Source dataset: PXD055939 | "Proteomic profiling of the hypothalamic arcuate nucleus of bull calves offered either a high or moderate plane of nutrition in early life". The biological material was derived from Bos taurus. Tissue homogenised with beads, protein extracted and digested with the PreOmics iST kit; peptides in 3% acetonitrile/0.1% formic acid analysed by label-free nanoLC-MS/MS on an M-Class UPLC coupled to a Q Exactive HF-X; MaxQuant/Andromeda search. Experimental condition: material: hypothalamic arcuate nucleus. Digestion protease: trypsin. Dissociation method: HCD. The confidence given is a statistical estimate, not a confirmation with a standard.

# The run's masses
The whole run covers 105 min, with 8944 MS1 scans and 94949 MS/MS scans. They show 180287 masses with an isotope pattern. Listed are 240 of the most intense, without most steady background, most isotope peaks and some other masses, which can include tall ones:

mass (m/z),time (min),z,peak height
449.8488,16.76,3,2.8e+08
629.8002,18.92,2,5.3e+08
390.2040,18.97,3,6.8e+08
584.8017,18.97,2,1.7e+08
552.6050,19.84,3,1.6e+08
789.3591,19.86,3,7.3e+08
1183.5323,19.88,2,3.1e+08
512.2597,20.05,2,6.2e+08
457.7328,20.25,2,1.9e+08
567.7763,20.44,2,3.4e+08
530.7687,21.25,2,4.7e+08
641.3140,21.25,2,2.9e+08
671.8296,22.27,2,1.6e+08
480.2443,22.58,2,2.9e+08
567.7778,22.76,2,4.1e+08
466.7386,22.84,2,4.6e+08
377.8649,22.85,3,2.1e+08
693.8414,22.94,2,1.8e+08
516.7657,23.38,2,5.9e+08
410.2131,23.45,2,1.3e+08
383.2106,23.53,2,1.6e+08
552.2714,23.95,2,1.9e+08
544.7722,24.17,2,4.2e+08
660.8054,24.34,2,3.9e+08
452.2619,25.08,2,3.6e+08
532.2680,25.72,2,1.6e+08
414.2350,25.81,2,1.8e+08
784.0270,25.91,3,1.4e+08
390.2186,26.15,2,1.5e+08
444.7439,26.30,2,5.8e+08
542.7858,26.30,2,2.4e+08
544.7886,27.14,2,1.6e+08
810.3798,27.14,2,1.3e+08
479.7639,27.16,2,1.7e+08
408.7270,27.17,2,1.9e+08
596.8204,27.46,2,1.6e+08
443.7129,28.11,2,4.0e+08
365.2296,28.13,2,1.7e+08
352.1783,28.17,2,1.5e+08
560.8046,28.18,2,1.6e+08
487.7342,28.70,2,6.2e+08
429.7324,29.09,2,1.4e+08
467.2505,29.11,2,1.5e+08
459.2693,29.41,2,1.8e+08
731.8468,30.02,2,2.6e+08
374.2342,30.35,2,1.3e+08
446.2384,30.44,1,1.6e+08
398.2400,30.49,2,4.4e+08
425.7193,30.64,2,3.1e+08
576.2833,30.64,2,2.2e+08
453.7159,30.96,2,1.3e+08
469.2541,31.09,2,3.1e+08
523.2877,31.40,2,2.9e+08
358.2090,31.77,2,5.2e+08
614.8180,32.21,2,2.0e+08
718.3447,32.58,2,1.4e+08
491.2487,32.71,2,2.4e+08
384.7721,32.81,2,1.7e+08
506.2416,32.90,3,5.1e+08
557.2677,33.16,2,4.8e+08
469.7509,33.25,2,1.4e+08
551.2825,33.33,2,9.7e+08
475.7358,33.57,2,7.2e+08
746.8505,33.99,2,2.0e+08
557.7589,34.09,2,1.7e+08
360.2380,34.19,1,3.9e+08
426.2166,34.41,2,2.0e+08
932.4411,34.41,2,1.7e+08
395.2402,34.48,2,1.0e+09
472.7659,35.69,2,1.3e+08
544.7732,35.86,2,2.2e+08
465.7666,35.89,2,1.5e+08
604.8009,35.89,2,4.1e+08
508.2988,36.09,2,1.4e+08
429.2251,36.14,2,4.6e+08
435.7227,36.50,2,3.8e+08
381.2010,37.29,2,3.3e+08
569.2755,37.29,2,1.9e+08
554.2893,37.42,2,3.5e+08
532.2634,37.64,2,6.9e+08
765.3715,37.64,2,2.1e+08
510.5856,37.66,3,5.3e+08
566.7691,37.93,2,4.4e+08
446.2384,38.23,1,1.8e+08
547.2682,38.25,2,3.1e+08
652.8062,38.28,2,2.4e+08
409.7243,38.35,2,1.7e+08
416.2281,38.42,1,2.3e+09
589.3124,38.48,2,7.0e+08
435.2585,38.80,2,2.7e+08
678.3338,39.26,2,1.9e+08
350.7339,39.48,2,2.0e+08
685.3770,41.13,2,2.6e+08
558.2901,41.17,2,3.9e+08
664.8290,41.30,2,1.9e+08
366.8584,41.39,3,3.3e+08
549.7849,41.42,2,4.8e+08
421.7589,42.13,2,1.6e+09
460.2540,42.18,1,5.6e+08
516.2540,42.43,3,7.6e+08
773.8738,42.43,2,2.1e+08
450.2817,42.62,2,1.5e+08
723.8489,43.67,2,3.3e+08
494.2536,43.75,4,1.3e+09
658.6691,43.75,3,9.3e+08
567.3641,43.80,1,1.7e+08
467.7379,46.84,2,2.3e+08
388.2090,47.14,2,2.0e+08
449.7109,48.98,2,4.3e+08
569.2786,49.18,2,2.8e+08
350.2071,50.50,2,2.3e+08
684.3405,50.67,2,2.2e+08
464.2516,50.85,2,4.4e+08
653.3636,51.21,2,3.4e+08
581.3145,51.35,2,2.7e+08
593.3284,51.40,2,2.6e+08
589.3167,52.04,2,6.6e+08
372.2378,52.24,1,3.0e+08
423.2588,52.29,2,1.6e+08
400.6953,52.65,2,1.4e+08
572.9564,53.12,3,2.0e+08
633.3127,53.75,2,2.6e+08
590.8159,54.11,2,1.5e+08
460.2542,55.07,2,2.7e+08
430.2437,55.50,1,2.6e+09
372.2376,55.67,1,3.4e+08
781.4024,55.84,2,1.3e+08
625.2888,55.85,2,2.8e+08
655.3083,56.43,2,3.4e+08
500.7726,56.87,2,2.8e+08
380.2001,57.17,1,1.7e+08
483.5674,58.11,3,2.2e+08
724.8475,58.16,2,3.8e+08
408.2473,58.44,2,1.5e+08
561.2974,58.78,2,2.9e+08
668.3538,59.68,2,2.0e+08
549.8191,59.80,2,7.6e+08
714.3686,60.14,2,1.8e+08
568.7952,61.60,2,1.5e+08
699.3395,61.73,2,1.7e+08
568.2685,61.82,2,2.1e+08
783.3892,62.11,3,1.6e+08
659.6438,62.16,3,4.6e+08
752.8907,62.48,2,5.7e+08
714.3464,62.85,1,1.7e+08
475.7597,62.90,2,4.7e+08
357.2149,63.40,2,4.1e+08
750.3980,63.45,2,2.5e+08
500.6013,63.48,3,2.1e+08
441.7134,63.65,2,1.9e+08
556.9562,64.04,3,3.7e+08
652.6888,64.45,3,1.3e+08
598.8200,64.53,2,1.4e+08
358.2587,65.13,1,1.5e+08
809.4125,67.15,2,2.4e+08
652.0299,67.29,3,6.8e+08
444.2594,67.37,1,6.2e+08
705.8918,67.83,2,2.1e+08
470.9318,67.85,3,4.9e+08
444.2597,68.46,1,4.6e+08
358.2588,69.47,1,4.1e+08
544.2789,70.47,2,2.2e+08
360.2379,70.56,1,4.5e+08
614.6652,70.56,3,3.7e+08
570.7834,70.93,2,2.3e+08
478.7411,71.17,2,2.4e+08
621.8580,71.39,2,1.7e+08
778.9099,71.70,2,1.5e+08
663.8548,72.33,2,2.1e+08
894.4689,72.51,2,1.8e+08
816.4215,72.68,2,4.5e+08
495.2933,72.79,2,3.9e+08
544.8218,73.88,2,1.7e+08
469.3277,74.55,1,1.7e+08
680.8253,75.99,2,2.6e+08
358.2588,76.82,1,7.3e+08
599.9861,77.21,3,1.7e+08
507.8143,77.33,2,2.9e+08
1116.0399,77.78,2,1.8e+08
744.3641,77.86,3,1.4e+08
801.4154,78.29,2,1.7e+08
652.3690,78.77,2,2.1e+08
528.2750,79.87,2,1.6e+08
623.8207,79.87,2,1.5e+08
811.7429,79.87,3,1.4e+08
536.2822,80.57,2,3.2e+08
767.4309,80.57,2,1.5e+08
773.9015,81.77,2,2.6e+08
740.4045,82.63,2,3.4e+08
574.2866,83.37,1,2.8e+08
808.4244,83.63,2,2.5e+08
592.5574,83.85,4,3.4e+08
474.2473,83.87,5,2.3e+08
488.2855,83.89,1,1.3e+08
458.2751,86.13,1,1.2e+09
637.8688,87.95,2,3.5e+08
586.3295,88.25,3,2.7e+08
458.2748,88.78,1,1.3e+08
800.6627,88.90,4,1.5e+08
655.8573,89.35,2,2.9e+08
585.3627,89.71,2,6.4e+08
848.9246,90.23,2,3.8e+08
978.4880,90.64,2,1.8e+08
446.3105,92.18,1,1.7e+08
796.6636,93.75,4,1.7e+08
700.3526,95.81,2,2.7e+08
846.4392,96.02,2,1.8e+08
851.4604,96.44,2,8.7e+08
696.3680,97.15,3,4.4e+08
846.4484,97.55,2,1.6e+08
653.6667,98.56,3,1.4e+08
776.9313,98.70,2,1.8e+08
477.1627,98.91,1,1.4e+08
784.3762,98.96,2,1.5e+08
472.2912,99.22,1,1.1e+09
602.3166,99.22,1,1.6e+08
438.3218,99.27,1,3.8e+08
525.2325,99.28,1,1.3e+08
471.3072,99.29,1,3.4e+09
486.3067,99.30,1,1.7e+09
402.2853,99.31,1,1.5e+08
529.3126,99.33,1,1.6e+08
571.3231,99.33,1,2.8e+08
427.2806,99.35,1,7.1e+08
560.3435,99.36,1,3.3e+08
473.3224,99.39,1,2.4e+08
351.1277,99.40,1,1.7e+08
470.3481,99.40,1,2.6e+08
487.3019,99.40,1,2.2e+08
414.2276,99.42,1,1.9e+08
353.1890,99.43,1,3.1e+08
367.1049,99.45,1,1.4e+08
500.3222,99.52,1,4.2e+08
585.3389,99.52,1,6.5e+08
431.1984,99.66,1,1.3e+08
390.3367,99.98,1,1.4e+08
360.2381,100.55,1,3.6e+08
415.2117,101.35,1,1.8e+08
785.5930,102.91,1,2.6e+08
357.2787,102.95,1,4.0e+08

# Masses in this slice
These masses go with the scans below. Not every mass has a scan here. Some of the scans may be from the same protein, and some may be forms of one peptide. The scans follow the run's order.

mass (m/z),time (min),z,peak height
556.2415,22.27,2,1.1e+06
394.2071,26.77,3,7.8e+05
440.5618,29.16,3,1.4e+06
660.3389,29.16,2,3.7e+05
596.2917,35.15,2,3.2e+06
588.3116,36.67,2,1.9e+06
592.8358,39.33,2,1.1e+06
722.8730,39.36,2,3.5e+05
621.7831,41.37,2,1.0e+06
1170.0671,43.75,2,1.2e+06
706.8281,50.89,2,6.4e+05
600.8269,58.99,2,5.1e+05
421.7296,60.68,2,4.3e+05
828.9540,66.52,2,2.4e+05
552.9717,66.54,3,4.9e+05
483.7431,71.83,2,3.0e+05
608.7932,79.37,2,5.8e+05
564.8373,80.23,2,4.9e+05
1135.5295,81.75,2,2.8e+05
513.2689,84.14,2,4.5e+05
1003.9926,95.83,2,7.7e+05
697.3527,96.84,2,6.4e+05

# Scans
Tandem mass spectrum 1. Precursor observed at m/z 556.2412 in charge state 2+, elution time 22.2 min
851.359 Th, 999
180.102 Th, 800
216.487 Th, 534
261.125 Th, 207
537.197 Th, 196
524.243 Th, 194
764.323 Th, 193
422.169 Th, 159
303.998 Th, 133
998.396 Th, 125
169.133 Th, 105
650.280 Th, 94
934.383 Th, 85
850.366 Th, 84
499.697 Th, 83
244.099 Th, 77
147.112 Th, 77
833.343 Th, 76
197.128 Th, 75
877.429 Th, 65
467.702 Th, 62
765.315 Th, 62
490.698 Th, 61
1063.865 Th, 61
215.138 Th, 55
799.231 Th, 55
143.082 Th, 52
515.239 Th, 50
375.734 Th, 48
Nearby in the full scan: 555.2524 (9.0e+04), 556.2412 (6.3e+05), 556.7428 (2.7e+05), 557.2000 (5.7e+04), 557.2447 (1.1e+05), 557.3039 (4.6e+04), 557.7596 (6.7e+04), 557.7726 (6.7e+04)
Annotation: 147.112 -> y1 +K, 422.169 -> y3 +C[Carbamidomethyl]N[Deamidated], 537.197 -> y4 +D, 650.280 -> y5 +L, 764.323 -> y6 +N, 851.359 -> y7 +S, 998.396 -> y8 +M[Oxidation], 499.697 -> y8^2+, 261.125 -> b2 +LM[Oxidation], 833.343 -> y7-H2O, 467.702 -> y8-CH4SO^2+, 490.698 -> y8-H2O^2+, 197.128 -> b2-CH4SO, 524.243 -> prec-CH4SO^2+
Likeliest peptide: LM[Oxidation]SNLDC[Carbamidomethyl]N[Deamidated]K
Assignment confidence: 99%
Alternative assignments: none close
From: Protein S100-A4 (S100A4, P35466)

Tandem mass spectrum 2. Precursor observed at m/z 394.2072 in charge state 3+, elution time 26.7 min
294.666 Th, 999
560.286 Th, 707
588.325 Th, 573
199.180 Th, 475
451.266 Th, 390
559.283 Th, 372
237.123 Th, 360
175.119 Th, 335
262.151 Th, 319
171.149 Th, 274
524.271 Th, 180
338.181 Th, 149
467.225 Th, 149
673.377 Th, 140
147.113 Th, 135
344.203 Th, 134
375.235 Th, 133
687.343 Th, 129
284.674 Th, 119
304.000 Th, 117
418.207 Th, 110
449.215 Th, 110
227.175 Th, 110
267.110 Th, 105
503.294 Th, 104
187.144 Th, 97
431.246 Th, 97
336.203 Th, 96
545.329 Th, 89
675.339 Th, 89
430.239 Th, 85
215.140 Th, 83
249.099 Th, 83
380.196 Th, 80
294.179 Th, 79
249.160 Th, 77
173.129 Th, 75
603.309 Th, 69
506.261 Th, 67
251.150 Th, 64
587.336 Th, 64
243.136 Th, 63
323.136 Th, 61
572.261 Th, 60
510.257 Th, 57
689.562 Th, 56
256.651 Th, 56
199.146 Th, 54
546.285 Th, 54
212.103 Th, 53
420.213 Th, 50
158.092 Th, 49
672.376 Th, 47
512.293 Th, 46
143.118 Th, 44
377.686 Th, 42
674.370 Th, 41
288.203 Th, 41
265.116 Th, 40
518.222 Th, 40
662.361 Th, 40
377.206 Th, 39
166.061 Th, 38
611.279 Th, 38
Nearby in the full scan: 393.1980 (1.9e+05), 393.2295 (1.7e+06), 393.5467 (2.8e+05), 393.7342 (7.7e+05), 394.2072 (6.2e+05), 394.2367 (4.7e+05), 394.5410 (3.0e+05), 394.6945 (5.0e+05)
Annotation: 175.119 -> y1 +R, 262.151 -> y2 +S, 375.235 -> y3 +L, 503.294 -> y4 +Q, 267.110 -> b2 +EH, 380.196 -> b3 +L, 467.225 -> b4 +S, 158.092 -> y1-NH3, 249.099 -> b2-H2O, 449.215 -> b4-H2O
Likeliest peptide: EHLSPNQLSR
Assignment confidence: 99%
Alternative assignments: none close
From: Ribosomal protein S6 kinase (RPS6KA2, A0A3Q1LNQ6)

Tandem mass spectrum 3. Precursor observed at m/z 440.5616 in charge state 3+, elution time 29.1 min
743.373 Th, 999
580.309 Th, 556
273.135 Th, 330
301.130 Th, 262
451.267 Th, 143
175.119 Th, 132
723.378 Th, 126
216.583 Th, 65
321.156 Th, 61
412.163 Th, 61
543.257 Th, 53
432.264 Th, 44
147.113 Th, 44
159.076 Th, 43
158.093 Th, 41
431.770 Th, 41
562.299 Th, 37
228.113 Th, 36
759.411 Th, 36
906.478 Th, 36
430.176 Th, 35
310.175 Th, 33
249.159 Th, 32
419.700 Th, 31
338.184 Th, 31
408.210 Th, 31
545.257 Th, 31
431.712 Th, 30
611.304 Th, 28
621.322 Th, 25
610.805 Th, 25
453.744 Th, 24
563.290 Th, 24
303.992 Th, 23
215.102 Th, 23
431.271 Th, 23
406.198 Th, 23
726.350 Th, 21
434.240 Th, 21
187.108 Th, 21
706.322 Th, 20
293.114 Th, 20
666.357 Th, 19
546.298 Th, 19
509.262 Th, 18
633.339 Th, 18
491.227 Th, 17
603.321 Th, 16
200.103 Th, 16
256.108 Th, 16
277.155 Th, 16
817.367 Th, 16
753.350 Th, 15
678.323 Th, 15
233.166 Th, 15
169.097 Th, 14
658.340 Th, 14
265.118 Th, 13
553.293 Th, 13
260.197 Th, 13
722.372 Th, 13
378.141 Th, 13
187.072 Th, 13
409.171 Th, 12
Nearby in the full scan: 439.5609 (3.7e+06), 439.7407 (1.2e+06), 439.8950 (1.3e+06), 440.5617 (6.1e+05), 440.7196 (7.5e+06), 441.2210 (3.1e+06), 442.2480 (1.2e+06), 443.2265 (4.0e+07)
Annotation: 147.113 -> y1 +K, 431.271 -> y3 +QR, 546.298 -> y4 +D, 759.411 -> y7 +GGV, 906.478 -> y8 +F, 453.744 -> y8^2+, 553.293 -> y10^2+ +AQ, 610.805 -> y11^2+ +D, 215.102 -> b2 +VD, 509.262 -> y9-NH3^2+, 543.257 -> b5-H2O, 187.108 -> a2, 611.304 -> y11^2+ isotope
Likeliest peptide: VDAQFGGVDQRK
Assignment confidence: 90%
Alternative assignments: none close
From: Tyrosine--tRNA ligase, cytoplasmic (YARS1, Q29465)

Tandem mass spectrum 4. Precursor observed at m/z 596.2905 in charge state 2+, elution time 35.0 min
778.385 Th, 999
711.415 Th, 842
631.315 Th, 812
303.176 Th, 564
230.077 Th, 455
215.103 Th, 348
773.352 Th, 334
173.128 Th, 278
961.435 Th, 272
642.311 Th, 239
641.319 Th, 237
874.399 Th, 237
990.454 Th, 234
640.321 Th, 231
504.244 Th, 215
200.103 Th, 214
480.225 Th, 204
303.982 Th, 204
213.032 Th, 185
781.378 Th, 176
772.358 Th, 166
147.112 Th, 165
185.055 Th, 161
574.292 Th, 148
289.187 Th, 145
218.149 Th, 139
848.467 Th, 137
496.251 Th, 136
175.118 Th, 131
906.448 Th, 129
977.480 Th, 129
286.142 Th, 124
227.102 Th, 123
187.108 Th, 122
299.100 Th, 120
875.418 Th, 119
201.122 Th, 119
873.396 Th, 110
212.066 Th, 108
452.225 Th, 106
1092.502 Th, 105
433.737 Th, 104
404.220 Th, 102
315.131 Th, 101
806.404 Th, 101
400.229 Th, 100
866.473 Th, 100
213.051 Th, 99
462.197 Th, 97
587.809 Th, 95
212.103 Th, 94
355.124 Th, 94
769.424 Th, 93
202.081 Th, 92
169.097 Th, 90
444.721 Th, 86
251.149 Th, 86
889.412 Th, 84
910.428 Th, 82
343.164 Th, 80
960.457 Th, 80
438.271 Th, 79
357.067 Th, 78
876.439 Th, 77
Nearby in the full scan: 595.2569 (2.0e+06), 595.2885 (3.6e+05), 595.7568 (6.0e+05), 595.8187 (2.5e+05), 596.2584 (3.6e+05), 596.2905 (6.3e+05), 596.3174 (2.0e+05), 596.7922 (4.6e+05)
Against scan 3, this peptide measures about 128.10 Da lighter. Shared peaks include scan 3's b2. Shifted by that mass: scan 3's y3 to 303.176 (y2 here), y7 to 631.315 (y6 here), y8 to 778.385 (y7 here).
Annotation: 175.118 -> y1 +R, 303.176 -> y2 +Q, 574.292 -> y5 +GVD, 631.315 -> y6 +G, 778.385 -> y7 +F, 906.448 -> y8 +Q, 977.480 -> y9 +A, 1092.502 -> y10 +D, 215.103 -> b2 +VD, 286.142 -> b3 +A, 889.412 -> b9, 444.721 -> y8-H2O^2+, 960.457 -> y9-NH3, 187.108 -> a2, 315.131 -> int DAQ, 343.164 -> int VDQ, 462.197 -> int DAQF
Likeliest peptide: VDAQFGGVDQR
Assignment confidence: 99%
Alternative assignments: none close
From: Tyrosine--tRNA ligase, cytoplasmic (YARS1, Q29465)

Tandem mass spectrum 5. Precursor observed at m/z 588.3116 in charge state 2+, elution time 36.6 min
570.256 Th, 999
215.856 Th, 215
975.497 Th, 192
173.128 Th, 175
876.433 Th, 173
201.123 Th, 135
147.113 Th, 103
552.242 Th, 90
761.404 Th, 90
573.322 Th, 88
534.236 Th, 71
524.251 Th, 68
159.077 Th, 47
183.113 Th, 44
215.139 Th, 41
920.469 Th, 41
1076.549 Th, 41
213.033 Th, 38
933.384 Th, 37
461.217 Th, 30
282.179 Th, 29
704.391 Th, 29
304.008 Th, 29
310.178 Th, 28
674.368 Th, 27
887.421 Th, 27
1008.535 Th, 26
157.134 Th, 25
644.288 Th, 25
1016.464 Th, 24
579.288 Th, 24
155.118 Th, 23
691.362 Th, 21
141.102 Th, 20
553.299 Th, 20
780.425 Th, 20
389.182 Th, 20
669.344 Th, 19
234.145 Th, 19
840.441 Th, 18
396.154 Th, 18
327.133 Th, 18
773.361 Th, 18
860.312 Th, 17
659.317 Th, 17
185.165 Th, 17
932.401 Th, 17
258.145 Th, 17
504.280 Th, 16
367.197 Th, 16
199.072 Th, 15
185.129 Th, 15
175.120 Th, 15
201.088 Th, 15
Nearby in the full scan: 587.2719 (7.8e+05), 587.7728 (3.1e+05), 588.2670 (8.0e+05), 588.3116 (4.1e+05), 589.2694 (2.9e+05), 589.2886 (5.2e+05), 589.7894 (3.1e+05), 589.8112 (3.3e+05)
Annotation: 147.113 -> y1 +K, 573.322 -> y5, 674.368 -> y6 +T, 761.404 -> y7 +S, 876.433 -> y8 +D, 975.497 -> y9 +V, 1076.549 -> y10 +T, 201.123 -> b2 +VT, 258.145 -> y2-H2O, 183.113 -> b2-H2O, 282.179 -> b3-H2O, 173.128 -> a2
Likeliest peptide: VTVDSTPSLEK
Assignment confidence: 99%
Alternative assignments: none close
From: Microtubule associated protein 7 (MAP7, A0AAF6DLK6)

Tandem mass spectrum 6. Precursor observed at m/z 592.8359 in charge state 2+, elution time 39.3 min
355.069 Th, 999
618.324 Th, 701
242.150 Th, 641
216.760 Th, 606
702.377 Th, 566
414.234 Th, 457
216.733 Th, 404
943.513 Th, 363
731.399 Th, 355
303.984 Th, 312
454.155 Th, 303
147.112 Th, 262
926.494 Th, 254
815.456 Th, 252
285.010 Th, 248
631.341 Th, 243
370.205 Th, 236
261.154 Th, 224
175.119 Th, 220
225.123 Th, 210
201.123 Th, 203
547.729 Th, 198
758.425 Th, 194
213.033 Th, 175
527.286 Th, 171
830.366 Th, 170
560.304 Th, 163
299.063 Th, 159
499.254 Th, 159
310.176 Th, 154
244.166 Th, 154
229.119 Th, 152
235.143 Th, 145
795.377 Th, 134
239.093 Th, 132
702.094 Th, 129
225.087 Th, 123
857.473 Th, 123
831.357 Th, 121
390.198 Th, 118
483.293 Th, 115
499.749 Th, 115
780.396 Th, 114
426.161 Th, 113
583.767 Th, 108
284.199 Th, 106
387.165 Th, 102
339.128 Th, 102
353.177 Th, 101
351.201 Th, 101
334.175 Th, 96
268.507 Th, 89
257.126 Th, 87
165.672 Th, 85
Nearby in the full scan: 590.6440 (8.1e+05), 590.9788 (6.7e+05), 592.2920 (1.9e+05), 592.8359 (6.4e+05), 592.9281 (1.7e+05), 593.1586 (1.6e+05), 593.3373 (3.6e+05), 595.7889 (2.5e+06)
Annotation: 147.112 -> y1 +K, 261.154 -> y2 +N, 390.198 -> y3 +E, 560.304 -> y5 +AV, 631.341 -> y6 +A, 702.377 -> y7 +A, 815.456 -> y8 +I, 943.513 -> y9 +Q, 242.150 -> b2 +LQ, 370.205 -> b3 +Q, 483.293 -> b4 +I, 926.494 -> y9-NH3, 527.286 -> y10-H2O^2+, 225.123 -> b2-NH3, 353.177 -> b3-NH3
Likeliest peptide: LQQIAAAVENK
Assignment confidence: 99%
Alternative assignments: none close
From: Plexin B1 (PLXNB1, E1B7F6)

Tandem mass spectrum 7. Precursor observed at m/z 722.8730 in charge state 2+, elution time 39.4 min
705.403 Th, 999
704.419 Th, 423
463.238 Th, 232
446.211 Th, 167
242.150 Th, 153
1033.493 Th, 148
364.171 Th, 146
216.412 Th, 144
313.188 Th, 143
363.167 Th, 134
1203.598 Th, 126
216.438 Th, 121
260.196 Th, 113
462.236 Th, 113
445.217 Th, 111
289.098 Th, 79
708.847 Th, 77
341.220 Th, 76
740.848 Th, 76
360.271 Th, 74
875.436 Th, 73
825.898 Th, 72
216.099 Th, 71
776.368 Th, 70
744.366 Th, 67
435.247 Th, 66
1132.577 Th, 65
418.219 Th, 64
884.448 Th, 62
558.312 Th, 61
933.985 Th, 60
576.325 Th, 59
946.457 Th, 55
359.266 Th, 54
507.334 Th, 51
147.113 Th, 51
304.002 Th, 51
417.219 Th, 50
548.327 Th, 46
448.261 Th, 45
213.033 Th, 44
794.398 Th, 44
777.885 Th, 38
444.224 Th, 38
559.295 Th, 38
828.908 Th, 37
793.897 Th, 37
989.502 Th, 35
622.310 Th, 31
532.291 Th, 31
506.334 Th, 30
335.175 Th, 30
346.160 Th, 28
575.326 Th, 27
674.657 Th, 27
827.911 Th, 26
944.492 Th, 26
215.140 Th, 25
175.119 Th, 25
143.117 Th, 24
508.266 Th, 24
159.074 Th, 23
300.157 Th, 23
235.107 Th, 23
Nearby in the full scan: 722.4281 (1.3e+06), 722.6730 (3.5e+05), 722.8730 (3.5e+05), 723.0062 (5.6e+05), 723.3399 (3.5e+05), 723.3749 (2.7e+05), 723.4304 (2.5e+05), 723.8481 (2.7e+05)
Annotation: 175.119 -> y1 +R, 946.457 -> y9, 1033.493 -> y10 +S, 1203.598 -> y12 +AV, 242.150 -> b2 +LQ, 313.188 -> b3 +A, 444.224 -> y4-NH3
Likeliest peptide: LQAVSADEVAQTGR
Assignment confidence: 99%
Alternative assignments: none close
From: Threonine aldolase 1 (THA1, F1MVX8)

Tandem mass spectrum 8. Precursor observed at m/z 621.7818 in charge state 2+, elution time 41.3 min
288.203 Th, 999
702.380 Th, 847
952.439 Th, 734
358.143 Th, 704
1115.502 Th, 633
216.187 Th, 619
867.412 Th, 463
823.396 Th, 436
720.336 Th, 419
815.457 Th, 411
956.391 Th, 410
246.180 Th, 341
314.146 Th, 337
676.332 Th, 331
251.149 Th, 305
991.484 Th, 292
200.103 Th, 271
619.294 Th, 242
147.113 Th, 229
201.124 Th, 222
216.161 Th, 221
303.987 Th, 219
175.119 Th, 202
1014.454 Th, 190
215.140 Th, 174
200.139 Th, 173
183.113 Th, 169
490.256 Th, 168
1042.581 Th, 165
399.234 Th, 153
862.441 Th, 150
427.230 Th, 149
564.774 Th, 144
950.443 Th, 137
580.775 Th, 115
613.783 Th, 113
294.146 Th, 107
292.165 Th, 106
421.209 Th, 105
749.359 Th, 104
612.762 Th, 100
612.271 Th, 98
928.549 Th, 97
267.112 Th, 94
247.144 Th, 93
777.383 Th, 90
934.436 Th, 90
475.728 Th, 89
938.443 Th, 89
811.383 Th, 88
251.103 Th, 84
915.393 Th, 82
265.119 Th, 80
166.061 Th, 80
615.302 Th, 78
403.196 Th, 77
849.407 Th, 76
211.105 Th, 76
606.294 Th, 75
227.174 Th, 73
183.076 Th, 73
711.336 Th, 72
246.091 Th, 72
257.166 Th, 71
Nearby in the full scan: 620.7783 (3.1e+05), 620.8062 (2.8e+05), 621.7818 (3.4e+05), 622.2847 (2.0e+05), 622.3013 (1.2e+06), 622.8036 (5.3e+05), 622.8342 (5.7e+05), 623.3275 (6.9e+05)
Annotation: 147.113 -> y1 +K, 246.180 -> y2 +V, 490.256 -> y4 +ED, 619.294 -> y5 +E, 720.336 -> y6 +T, 867.412 -> y7 +F, 1014.454 -> y8 +M[Oxidation], 849.407 -> y7-H2O, 950.443 -> y8-CH4SO, 211.105 -> b2-H2O, 358.143 -> b3-H2O, 201.124 -> a2
Likeliest peptide: EVM[Oxidation]FTEEDVK
Assignment confidence: 99%
Alternative assignments: none close
From: Ribosomal protein S6 kinase (RPS6KA2, A0A3Q1LNQ6)
Likely also present: KYEFGESDLR, charge 2, m/z 622.30; its peaks: 175.119 -> y1, 288.203 -> y2, 292.165 -> b2, 421.209 -> b3, 823.396 -> y7, 952.439 -> y8, 1115.502 -> y9

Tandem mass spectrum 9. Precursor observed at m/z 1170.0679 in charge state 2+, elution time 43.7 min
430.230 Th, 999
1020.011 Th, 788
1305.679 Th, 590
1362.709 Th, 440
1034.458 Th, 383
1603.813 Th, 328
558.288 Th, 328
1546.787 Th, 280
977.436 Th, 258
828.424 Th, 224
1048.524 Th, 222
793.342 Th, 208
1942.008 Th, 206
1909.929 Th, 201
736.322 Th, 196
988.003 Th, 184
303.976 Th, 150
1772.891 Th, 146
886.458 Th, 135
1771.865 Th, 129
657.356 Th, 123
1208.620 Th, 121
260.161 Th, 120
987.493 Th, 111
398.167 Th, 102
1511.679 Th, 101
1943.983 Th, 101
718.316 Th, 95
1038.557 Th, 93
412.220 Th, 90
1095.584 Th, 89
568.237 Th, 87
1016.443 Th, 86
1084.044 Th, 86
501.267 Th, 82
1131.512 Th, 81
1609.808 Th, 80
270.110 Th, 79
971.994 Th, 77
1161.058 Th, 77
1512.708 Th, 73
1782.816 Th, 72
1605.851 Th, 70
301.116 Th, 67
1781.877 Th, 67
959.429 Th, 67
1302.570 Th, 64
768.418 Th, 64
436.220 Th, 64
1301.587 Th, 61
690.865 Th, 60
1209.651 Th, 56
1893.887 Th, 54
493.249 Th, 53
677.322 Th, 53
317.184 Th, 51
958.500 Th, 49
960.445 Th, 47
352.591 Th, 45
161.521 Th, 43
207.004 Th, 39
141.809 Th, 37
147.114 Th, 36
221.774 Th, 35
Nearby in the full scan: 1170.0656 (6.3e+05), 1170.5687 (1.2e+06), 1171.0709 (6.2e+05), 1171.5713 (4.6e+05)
Annotation: no assignments
Likeliest peptide: no peptide assigned

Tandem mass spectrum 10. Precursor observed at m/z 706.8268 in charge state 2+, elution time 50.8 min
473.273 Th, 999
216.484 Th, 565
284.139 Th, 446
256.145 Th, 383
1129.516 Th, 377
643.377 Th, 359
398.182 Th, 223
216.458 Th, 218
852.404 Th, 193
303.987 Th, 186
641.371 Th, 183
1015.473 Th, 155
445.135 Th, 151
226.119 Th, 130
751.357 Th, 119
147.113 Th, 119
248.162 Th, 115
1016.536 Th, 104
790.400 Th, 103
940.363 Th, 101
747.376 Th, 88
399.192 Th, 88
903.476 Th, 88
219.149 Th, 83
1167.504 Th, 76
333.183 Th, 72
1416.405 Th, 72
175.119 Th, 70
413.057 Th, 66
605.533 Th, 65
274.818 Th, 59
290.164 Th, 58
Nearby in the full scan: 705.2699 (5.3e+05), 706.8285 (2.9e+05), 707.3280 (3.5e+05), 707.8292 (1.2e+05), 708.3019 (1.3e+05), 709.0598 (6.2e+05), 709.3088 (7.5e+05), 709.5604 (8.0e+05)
Annotation: 147.113 -> y1 +K, 248.162 -> y2 +T, 473.273 -> y4 +PQ, 751.357 -> y6 +YD, 852.404 -> y7 +T, 1015.473 -> y8 +Y, 1129.516 -> y9 +N, 284.139 -> b2 +PW, 398.182 -> b3 +N, 256.145 -> a2, 226.119 -> int PQ
Likeliest peptide: PWNYTYDPQTK
Assignment confidence: 99%
Alternative assignments: none close
From: glycogenin glucosyltransferase (GYG1, A0A3Q1M6X0)

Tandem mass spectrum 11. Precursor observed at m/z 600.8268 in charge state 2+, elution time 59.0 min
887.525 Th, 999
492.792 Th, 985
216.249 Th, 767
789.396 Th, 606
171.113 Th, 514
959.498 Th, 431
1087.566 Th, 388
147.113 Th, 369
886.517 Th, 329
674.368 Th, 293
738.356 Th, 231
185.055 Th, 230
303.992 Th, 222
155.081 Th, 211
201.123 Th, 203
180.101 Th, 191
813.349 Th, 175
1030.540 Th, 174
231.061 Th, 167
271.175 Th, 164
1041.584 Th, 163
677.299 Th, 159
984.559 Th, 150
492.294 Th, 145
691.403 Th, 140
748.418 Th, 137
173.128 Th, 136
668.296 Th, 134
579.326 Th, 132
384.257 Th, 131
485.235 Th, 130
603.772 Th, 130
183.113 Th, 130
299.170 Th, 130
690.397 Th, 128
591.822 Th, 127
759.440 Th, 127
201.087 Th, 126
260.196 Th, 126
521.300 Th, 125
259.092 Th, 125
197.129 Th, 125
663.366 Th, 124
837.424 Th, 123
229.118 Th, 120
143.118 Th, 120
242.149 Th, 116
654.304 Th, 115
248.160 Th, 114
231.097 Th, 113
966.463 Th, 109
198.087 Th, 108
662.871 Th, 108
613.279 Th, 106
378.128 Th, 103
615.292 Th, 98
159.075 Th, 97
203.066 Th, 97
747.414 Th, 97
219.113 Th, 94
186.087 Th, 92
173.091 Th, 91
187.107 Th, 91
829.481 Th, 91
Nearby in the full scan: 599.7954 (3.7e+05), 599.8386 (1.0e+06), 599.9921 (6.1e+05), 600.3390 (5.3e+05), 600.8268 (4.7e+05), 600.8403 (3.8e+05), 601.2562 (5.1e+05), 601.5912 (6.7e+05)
Annotation: 147.113 -> y1 +K, 260.196 -> y2 +I, 674.368 -> y6, 789.396 -> y7 +D, 959.498 -> y9 +GL, 1030.540 -> y10 +A, 1087.566 -> y11 +G, 171.113 -> b2 +LG, 242.149 -> b3 +A, 299.170 -> b4 +G, 143.118 -> a2, 271.175 -> a4, 591.822 -> prec-H2O^2+, 186.087 -> int GAG
Likeliest peptide: LGAGLDGVEEIK
Assignment confidence: 99%
Alternative assignments: none close
From: Ribosomal protein S6 kinase (RPS6KA2, A0A3Q1LNQ6)
Likely also present: DDFAEEEEVHSFGYK, charge 3, m/z 601.26; its peaks: 231.061 -> b2, 378.128 -> b3, 738.356 -> y6, 837.424 -> y7, 966.463 -> y8

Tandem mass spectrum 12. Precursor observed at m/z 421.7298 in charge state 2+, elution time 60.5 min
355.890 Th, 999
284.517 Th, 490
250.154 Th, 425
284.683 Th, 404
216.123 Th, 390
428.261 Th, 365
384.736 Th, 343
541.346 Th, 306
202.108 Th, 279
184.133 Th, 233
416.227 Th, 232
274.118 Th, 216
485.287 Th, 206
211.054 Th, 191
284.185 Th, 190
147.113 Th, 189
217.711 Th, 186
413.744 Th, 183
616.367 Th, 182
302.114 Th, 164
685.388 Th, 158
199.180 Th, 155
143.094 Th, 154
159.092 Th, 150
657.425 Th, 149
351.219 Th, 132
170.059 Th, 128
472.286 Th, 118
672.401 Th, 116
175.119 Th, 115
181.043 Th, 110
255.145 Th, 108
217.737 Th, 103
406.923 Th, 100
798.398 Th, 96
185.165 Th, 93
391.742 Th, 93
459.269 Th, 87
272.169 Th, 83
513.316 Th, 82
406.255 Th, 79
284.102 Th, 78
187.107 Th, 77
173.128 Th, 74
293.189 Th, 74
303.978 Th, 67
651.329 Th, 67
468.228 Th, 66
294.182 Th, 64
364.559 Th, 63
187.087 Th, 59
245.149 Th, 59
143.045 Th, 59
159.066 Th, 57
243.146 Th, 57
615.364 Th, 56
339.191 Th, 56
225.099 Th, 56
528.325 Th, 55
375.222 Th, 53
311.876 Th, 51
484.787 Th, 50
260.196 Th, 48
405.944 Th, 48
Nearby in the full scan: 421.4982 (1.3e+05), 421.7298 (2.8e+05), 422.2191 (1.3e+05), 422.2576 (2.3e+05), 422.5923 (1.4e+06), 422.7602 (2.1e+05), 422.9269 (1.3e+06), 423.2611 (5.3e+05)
Annotation: 175.119 -> y1 +R, 272.169 -> y2 +P, 428.261 -> y4 +GV, 541.346 -> y5 +I, 302.114 -> b2 +DW, 255.145 -> y2-NH3, 284.102 -> b2-H2O, 274.118 -> a2, 159.092 -> immonium W
Likeliest peptide: DWIGVPR
Assignment confidence: 98%
Alternative assignments: none close
From: Membrane-associated progesterone receptor component 1 (CYB5D2, E1BLU0)

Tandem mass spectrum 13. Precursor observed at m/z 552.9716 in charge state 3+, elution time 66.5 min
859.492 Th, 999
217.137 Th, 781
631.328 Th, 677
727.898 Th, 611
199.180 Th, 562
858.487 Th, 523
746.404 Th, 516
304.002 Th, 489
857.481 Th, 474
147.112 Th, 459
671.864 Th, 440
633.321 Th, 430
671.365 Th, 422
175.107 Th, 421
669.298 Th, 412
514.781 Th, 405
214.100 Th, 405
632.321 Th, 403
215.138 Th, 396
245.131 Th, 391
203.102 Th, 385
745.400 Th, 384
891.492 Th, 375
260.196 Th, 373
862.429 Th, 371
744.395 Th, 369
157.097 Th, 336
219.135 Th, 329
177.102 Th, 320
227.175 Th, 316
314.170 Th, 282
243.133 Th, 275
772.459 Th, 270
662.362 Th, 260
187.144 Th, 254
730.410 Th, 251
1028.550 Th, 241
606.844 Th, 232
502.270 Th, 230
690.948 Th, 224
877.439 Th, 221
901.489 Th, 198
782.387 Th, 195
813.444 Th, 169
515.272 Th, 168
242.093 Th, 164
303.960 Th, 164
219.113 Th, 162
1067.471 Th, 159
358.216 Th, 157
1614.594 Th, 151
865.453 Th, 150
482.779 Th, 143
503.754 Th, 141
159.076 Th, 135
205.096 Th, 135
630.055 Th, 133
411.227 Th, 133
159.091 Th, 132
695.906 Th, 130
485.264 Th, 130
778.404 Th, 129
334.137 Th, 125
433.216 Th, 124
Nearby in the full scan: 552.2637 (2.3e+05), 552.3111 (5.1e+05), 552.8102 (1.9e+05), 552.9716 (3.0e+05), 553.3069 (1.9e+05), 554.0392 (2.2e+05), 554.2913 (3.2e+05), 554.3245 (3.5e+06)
Annotation: 147.112 -> y1 +K, 260.196 -> y2 +I, 891.492 -> y8, 1028.550 -> y9 +H, 514.781 -> y9^2+, 606.844 -> y11^2+ +AI, 671.365 -> y12^2+ +E, 727.898 -> y13^2+ +I, 203.102 -> b2 +TT, 482.779 -> y9-CH4SO^2+, 662.362 -> y12-H2O^2+, 695.906 -> y13-CH4SO^2+, 175.107 -> a2, 314.170 -> int IEA, 671.864 -> y12^2+ isotope
Likeliest peptide: TTIEAIHGLM[Oxidation]SQVIK
Assignment confidence: 99%
Alternative assignments: none close
From: COP9 signalosome complex subunit 5 (COPS5, F1MBP8)

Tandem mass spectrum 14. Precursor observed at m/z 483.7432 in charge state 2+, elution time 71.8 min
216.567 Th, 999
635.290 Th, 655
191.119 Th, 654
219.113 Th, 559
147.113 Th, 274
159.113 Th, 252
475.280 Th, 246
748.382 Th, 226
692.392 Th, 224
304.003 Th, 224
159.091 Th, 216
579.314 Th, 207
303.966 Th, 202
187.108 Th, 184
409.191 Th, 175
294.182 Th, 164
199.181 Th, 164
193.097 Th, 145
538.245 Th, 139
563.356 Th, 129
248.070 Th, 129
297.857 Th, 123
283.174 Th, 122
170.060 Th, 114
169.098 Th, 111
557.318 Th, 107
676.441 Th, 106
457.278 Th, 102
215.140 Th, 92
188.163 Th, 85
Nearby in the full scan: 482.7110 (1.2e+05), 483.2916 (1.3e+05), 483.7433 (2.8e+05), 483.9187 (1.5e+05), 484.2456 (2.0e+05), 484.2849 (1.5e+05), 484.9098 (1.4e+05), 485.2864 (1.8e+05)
Annotation: 147.113 -> y1 +K, 409.191 -> y3 +MM, 538.245 -> y4 +E, 635.290 -> y5 +P, 748.382 -> y6 +L, 219.113 -> b2 +AF, 191.119 -> a2
Likeliest peptide: AFLPEMMK
Assignment confidence: 99%
Alternative assignments: none close
From: Estradiol 17-beta-dehydrogenase 11 (HSD17B11, Q2KIS5)

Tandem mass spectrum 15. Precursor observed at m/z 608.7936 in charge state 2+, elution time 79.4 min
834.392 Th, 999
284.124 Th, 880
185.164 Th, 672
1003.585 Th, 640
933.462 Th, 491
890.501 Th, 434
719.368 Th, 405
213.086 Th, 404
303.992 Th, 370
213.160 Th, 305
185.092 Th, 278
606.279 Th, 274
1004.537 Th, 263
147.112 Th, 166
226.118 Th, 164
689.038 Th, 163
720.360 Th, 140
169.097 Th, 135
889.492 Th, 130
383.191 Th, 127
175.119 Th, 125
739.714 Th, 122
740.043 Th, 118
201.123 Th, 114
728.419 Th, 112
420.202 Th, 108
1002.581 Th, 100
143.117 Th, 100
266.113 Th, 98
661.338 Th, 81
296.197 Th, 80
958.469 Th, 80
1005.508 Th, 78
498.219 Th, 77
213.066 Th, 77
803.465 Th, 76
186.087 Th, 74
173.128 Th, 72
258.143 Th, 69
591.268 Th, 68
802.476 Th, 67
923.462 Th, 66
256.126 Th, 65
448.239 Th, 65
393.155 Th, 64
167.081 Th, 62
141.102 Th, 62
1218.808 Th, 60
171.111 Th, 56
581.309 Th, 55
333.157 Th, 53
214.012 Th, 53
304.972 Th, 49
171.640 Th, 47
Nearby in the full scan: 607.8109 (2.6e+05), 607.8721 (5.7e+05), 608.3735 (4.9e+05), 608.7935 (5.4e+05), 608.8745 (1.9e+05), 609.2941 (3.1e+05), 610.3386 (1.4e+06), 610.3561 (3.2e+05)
Annotation: 175.119 -> y1 +R, 420.202 -> y3 +NM, 606.279 -> y4 +W, 719.368 -> y5 +I, 834.392 -> y6 +D, 933.462 -> y7 +V, 213.086 -> b2 +DP, 284.124 -> b3 +A, 383.191 -> b4 +V, 498.219 -> b5 +D, 266.113 -> b3-H2O, 185.092 -> a2, 256.126 -> a3, 141.102 -> int PA-CO, 143.117 -> int AV-CO, 169.097 -> int PA, 171.111 -> int AV
Likeliest peptide: DPAVDIWNMR
Assignment confidence: 99%
Alternative assignments: none close
From: NADH dehydrogenase [ubiquinone] 1 beta subcomplex subunit 11, mitochondrial (NDUFB11, Q8HXG5)

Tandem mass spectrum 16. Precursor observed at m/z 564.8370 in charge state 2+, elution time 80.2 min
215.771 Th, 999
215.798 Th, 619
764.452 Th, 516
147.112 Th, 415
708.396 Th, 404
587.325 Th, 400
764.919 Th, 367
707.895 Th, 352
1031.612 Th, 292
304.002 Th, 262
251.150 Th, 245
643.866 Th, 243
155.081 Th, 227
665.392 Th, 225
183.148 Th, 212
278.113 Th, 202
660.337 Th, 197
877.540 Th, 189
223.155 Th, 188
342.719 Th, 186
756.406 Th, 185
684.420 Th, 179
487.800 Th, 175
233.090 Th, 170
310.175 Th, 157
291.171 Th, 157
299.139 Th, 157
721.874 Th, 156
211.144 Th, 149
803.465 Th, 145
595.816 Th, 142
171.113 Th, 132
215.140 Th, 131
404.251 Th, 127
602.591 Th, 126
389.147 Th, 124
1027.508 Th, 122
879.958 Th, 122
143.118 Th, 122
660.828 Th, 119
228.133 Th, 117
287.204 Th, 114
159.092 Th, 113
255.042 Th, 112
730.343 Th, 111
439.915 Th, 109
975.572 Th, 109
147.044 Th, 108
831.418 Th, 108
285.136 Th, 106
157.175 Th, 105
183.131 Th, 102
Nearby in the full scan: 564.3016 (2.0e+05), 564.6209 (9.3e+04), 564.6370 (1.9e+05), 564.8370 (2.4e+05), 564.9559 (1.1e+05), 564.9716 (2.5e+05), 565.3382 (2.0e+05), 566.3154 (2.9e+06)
Annotation: 147.112 -> y1 +K, 310.175 -> y2 +Y, 665.392 -> y5 +IEL, 764.452 -> y6 +V, 877.540 -> y7 +I, 487.800 -> y8^2+ +P, 1031.612 -> y9 +G, 155.081 -> b2 +PG
Likeliest peptide: PGPIVIELYK
Assignment confidence: 99%
Alternative assignments: none close
From: Axin interactor, dorsalization-associated protein (AIDA, E1BG08)

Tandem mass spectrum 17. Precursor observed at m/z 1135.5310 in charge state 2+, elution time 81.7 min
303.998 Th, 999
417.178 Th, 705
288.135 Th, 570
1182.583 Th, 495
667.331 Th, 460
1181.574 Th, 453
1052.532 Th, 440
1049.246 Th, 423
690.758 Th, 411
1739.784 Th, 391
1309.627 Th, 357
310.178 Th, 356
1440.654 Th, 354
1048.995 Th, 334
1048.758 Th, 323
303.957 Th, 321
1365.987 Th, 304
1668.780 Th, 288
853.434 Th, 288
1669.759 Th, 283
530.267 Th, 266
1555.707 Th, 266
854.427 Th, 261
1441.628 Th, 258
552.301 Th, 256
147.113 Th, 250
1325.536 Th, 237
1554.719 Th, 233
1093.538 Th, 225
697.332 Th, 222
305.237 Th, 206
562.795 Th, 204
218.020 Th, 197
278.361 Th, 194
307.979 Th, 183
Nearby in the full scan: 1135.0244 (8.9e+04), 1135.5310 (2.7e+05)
Annotation: 147.113 -> y1 +K, 310.178 -> y2 +Y, 552.301 -> y4 +EI, 667.331 -> y5 +D, 853.434 -> y7 +SV, 1052.532 -> y9 +AQ, 1181.574 -> y10 +E, 1309.627 -> y11 +Q, 1440.654 -> y12 +M, 1554.719 -> y13 +N, 1668.780 -> y14 +N, 1739.784 -> y15 +A, 288.135 -> b2 +TW, 417.178 -> b3 +E, 530.267 -> b4 +L, 697.332 -> b6-H2O, 1182.583 -> y10 isotope
Likeliest peptide: TWELANNMQEAQSVDEIYK picked at isotope +1
Assignment confidence: 99%
Alternative assignments: none close
From: COP9 signalosome complex subunit 5 (COPS5, F1MBP8)

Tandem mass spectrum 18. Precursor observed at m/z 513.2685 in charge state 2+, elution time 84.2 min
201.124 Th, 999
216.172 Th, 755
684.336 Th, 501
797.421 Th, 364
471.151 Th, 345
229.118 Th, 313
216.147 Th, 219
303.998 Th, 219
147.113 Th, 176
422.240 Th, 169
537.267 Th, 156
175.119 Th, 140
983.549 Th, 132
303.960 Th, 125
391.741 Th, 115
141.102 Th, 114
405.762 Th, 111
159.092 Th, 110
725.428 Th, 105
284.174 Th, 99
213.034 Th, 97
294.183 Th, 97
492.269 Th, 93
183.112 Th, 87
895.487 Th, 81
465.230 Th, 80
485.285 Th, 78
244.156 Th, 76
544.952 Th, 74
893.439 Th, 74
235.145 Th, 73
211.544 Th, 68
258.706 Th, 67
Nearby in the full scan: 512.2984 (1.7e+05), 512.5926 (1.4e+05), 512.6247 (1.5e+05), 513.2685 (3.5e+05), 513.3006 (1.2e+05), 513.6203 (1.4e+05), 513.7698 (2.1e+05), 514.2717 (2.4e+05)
Annotation: 147.113 -> y1 +K, 294.183 -> y2 +F, 422.240 -> y4 +GA, 537.267 -> y5 +D, 684.336 -> y6 +F, 797.421 -> y7 +I, 229.118 -> b2 +DL, 201.124 -> a2
Likeliest peptide: DLIFDGAFK
Assignment confidence: 99%
Alternative assignments: none close
From: Plexin B1 (PLXNB1, E1B7F6)

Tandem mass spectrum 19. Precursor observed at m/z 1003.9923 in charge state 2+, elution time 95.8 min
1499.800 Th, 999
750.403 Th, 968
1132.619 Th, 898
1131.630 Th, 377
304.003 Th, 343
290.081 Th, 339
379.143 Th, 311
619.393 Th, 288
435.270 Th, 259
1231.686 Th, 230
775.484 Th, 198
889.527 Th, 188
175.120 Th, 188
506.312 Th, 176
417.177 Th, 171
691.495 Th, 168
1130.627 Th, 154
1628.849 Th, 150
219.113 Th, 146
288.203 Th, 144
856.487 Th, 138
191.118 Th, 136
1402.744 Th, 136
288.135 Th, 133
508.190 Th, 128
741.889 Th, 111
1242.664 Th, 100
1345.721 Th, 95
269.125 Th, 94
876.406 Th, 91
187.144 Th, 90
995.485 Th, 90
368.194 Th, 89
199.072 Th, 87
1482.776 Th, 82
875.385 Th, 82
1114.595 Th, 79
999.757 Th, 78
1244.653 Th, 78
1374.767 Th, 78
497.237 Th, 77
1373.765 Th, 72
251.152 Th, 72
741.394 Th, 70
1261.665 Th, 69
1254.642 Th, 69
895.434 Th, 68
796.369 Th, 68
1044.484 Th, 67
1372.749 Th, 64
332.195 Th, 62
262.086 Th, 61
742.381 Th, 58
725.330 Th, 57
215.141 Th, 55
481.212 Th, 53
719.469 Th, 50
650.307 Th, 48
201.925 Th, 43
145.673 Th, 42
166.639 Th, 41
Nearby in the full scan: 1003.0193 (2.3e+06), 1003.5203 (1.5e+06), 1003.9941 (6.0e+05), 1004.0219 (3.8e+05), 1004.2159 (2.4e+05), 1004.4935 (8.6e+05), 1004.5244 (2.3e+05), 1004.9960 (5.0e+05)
Annotation: 175.120 -> y1 +R, 288.203 -> y2 +I, 435.270 -> y3 +F, 506.312 -> y4 +A, 619.393 -> y5 +L, 775.484 -> y7 +GV, 889.527 -> y8 +N, 1132.619 -> y10 +EN, 1231.686 -> y11 +V, 1345.721 -> y12 +N, 1402.744 -> y13 +G, 1499.800 -> y14 +P, 750.403 -> y14^2+, 1628.849 -> y15 +E, 219.113 -> b2 +AF, 379.143 -> b3 +C[Carbamidomethyl], 508.190 -> b4 +E, 875.385 -> b8, 1114.595 -> y10-H2O, 1482.776 -> y14-NH3, 741.394 -> y14-H2O^2+, 741.889 -> y14-NH3^2+, 191.118 -> a2, 995.485 -> prec-NH3^2+, 262.086 -> int C[Carbamidomethyl]E-CO, 269.125 -> int PGN, 290.081 -> int C[Carbamidomethyl]E, 332.195 -> int LAF, 368.194 -> int PGNV, 497.237 -> int PGNVE
Likeliest peptide: AFC[Carbamidomethyl]EPGNVENNGVLAFIR
Assignment confidence: 99%
Alternative assignments: none close
From: Tyrosine--tRNA ligase, cytoplasmic (YARS1, Q29465)

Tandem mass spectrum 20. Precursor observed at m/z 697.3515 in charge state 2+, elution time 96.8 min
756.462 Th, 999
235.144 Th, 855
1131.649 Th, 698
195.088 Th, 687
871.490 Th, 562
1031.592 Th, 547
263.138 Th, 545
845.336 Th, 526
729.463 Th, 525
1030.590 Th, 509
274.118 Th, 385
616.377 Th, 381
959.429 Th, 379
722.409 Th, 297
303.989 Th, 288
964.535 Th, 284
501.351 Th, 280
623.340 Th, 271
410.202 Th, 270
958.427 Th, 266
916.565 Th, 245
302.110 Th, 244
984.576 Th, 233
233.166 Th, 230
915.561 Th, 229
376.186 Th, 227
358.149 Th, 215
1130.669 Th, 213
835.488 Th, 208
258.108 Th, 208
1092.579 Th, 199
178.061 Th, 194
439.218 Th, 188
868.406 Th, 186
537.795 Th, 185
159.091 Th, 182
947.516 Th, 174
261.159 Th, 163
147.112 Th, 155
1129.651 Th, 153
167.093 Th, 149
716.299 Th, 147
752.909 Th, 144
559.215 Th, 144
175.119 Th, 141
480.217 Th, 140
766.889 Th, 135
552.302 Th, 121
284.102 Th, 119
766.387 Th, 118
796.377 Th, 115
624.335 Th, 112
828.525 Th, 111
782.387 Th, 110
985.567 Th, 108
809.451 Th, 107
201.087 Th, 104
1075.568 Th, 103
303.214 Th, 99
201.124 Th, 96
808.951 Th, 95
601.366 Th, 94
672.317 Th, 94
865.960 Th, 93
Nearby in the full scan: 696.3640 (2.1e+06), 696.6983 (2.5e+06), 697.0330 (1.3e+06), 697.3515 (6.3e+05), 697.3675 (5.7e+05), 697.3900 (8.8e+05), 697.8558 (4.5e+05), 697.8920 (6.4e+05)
Annotation: 147.112 -> y1 +K, 439.218 -> y3 +YE, 552.302 -> y4 +L, 623.340 -> y5 +A, 722.409 -> y6 +V, 835.488 -> y7 +I, 964.535 -> y8 +E, 1092.579 -> y9 +Q, 302.110 -> b2 +DW, 559.215 -> b4 +QE, 947.516 -> y8-NH3, 1075.568 -> y9-NH3, 537.795 -> y9-H2O^2+, 284.102 -> b2-H2O, 274.118 -> a2, 159.091 -> immonium W
Likeliest peptide: DWQEIVALYEK
Assignment confidence: 99%
Alternative assignments: none close
From: CDK5 regulatory subunit associated protein 3 (CDK5RAP3, Q0VCV3)
Likely also present: GHYTEGAELVDSVLDVVRK, charge 3, m/z 696.36; its peaks: 195.088 -> b2, 303.214 -> y2, 358.149 -> b3, 501.351 -> y4, 616.377 -> y5, 716.299 -> b7, 729.463 -> y6, 828.525 -> y7, 845.336 -> b8, 915.561 -> y8, 958.427 -> b9, 1030.590 -> y9, 1129.651 -> y10

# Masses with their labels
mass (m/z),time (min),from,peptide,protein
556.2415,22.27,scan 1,LM[Oxidation]SNLDC[Carbamidomethyl]N[Deamidated]K,S100A4
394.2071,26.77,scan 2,EHLSPNQLSR,RPS6KA2
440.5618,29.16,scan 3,VDAQFGGVDQRK,YARS1
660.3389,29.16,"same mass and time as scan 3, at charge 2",VDAQFGGVDQRK,YARS1
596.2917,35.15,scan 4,VDAQFGGVDQR,YARS1
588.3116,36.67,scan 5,VTVDSTPSLEK,MAP7
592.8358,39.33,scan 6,LQQIAAAVENK,PLXNB1
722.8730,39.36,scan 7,LQAVSADEVAQTGR,THA1
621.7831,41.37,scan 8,EVM[Oxidation]FTEEDVK,RPS6KA2
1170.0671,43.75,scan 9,unknown,-
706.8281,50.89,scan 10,PWNYTYDPQTK,GYG1
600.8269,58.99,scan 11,LGAGLDGVEEIK,RPS6KA2
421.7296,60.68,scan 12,DWIGVPR,CYB5D2
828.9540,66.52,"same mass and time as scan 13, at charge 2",TTIEAIHGLM[Oxidation]SQVIK,COPS5
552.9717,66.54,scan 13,TTIEAIHGLM[Oxidation]SQVIK,COPS5
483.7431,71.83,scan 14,AFLPEMMK,HSD17B11
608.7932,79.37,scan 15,DPAVDIWNMR,NDUFB11
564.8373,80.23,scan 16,PGPIVIELYK,AIDA
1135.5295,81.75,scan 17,TWELANNMQEAQSVDEIYK picked at isotope +1,COPS5
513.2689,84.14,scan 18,DLIFDGAFK,PLXNB1
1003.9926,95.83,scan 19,AFC[Carbamidomethyl]EPGNVENNGVLAFIR,YARS1
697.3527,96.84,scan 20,DWQEIVALYEK,CDK5RAP3

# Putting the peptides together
- Scans 2, 8 and 11: 3 peptides of Ribosomal protein S6 kinase (RPS6KA2, A0A3Q1LNQ6). These scans cover residues 179-188, 328-339 and 702-711 of its 759 residues.
- Scans 3, 4 and 19: 3 peptides of Tyrosine--tRNA ligase, cytoplasmic (YARS1, Q29465). These scans cover residues 179-190 and 248-265 of its 528 residues.
- Scans 6 and 18: 2 peptides of Plexin B1 (PLXNB1, E1B7F6). These scans cover residues 456-464 and 2125-2135 of its 2139 residues.
- Scans 13 and 17: 2 peptides of COP9 signalosome complex subunit 5 (COPS5, F1MBP8). These scans cover residues 12-30 and 310-324 of its 334 residues.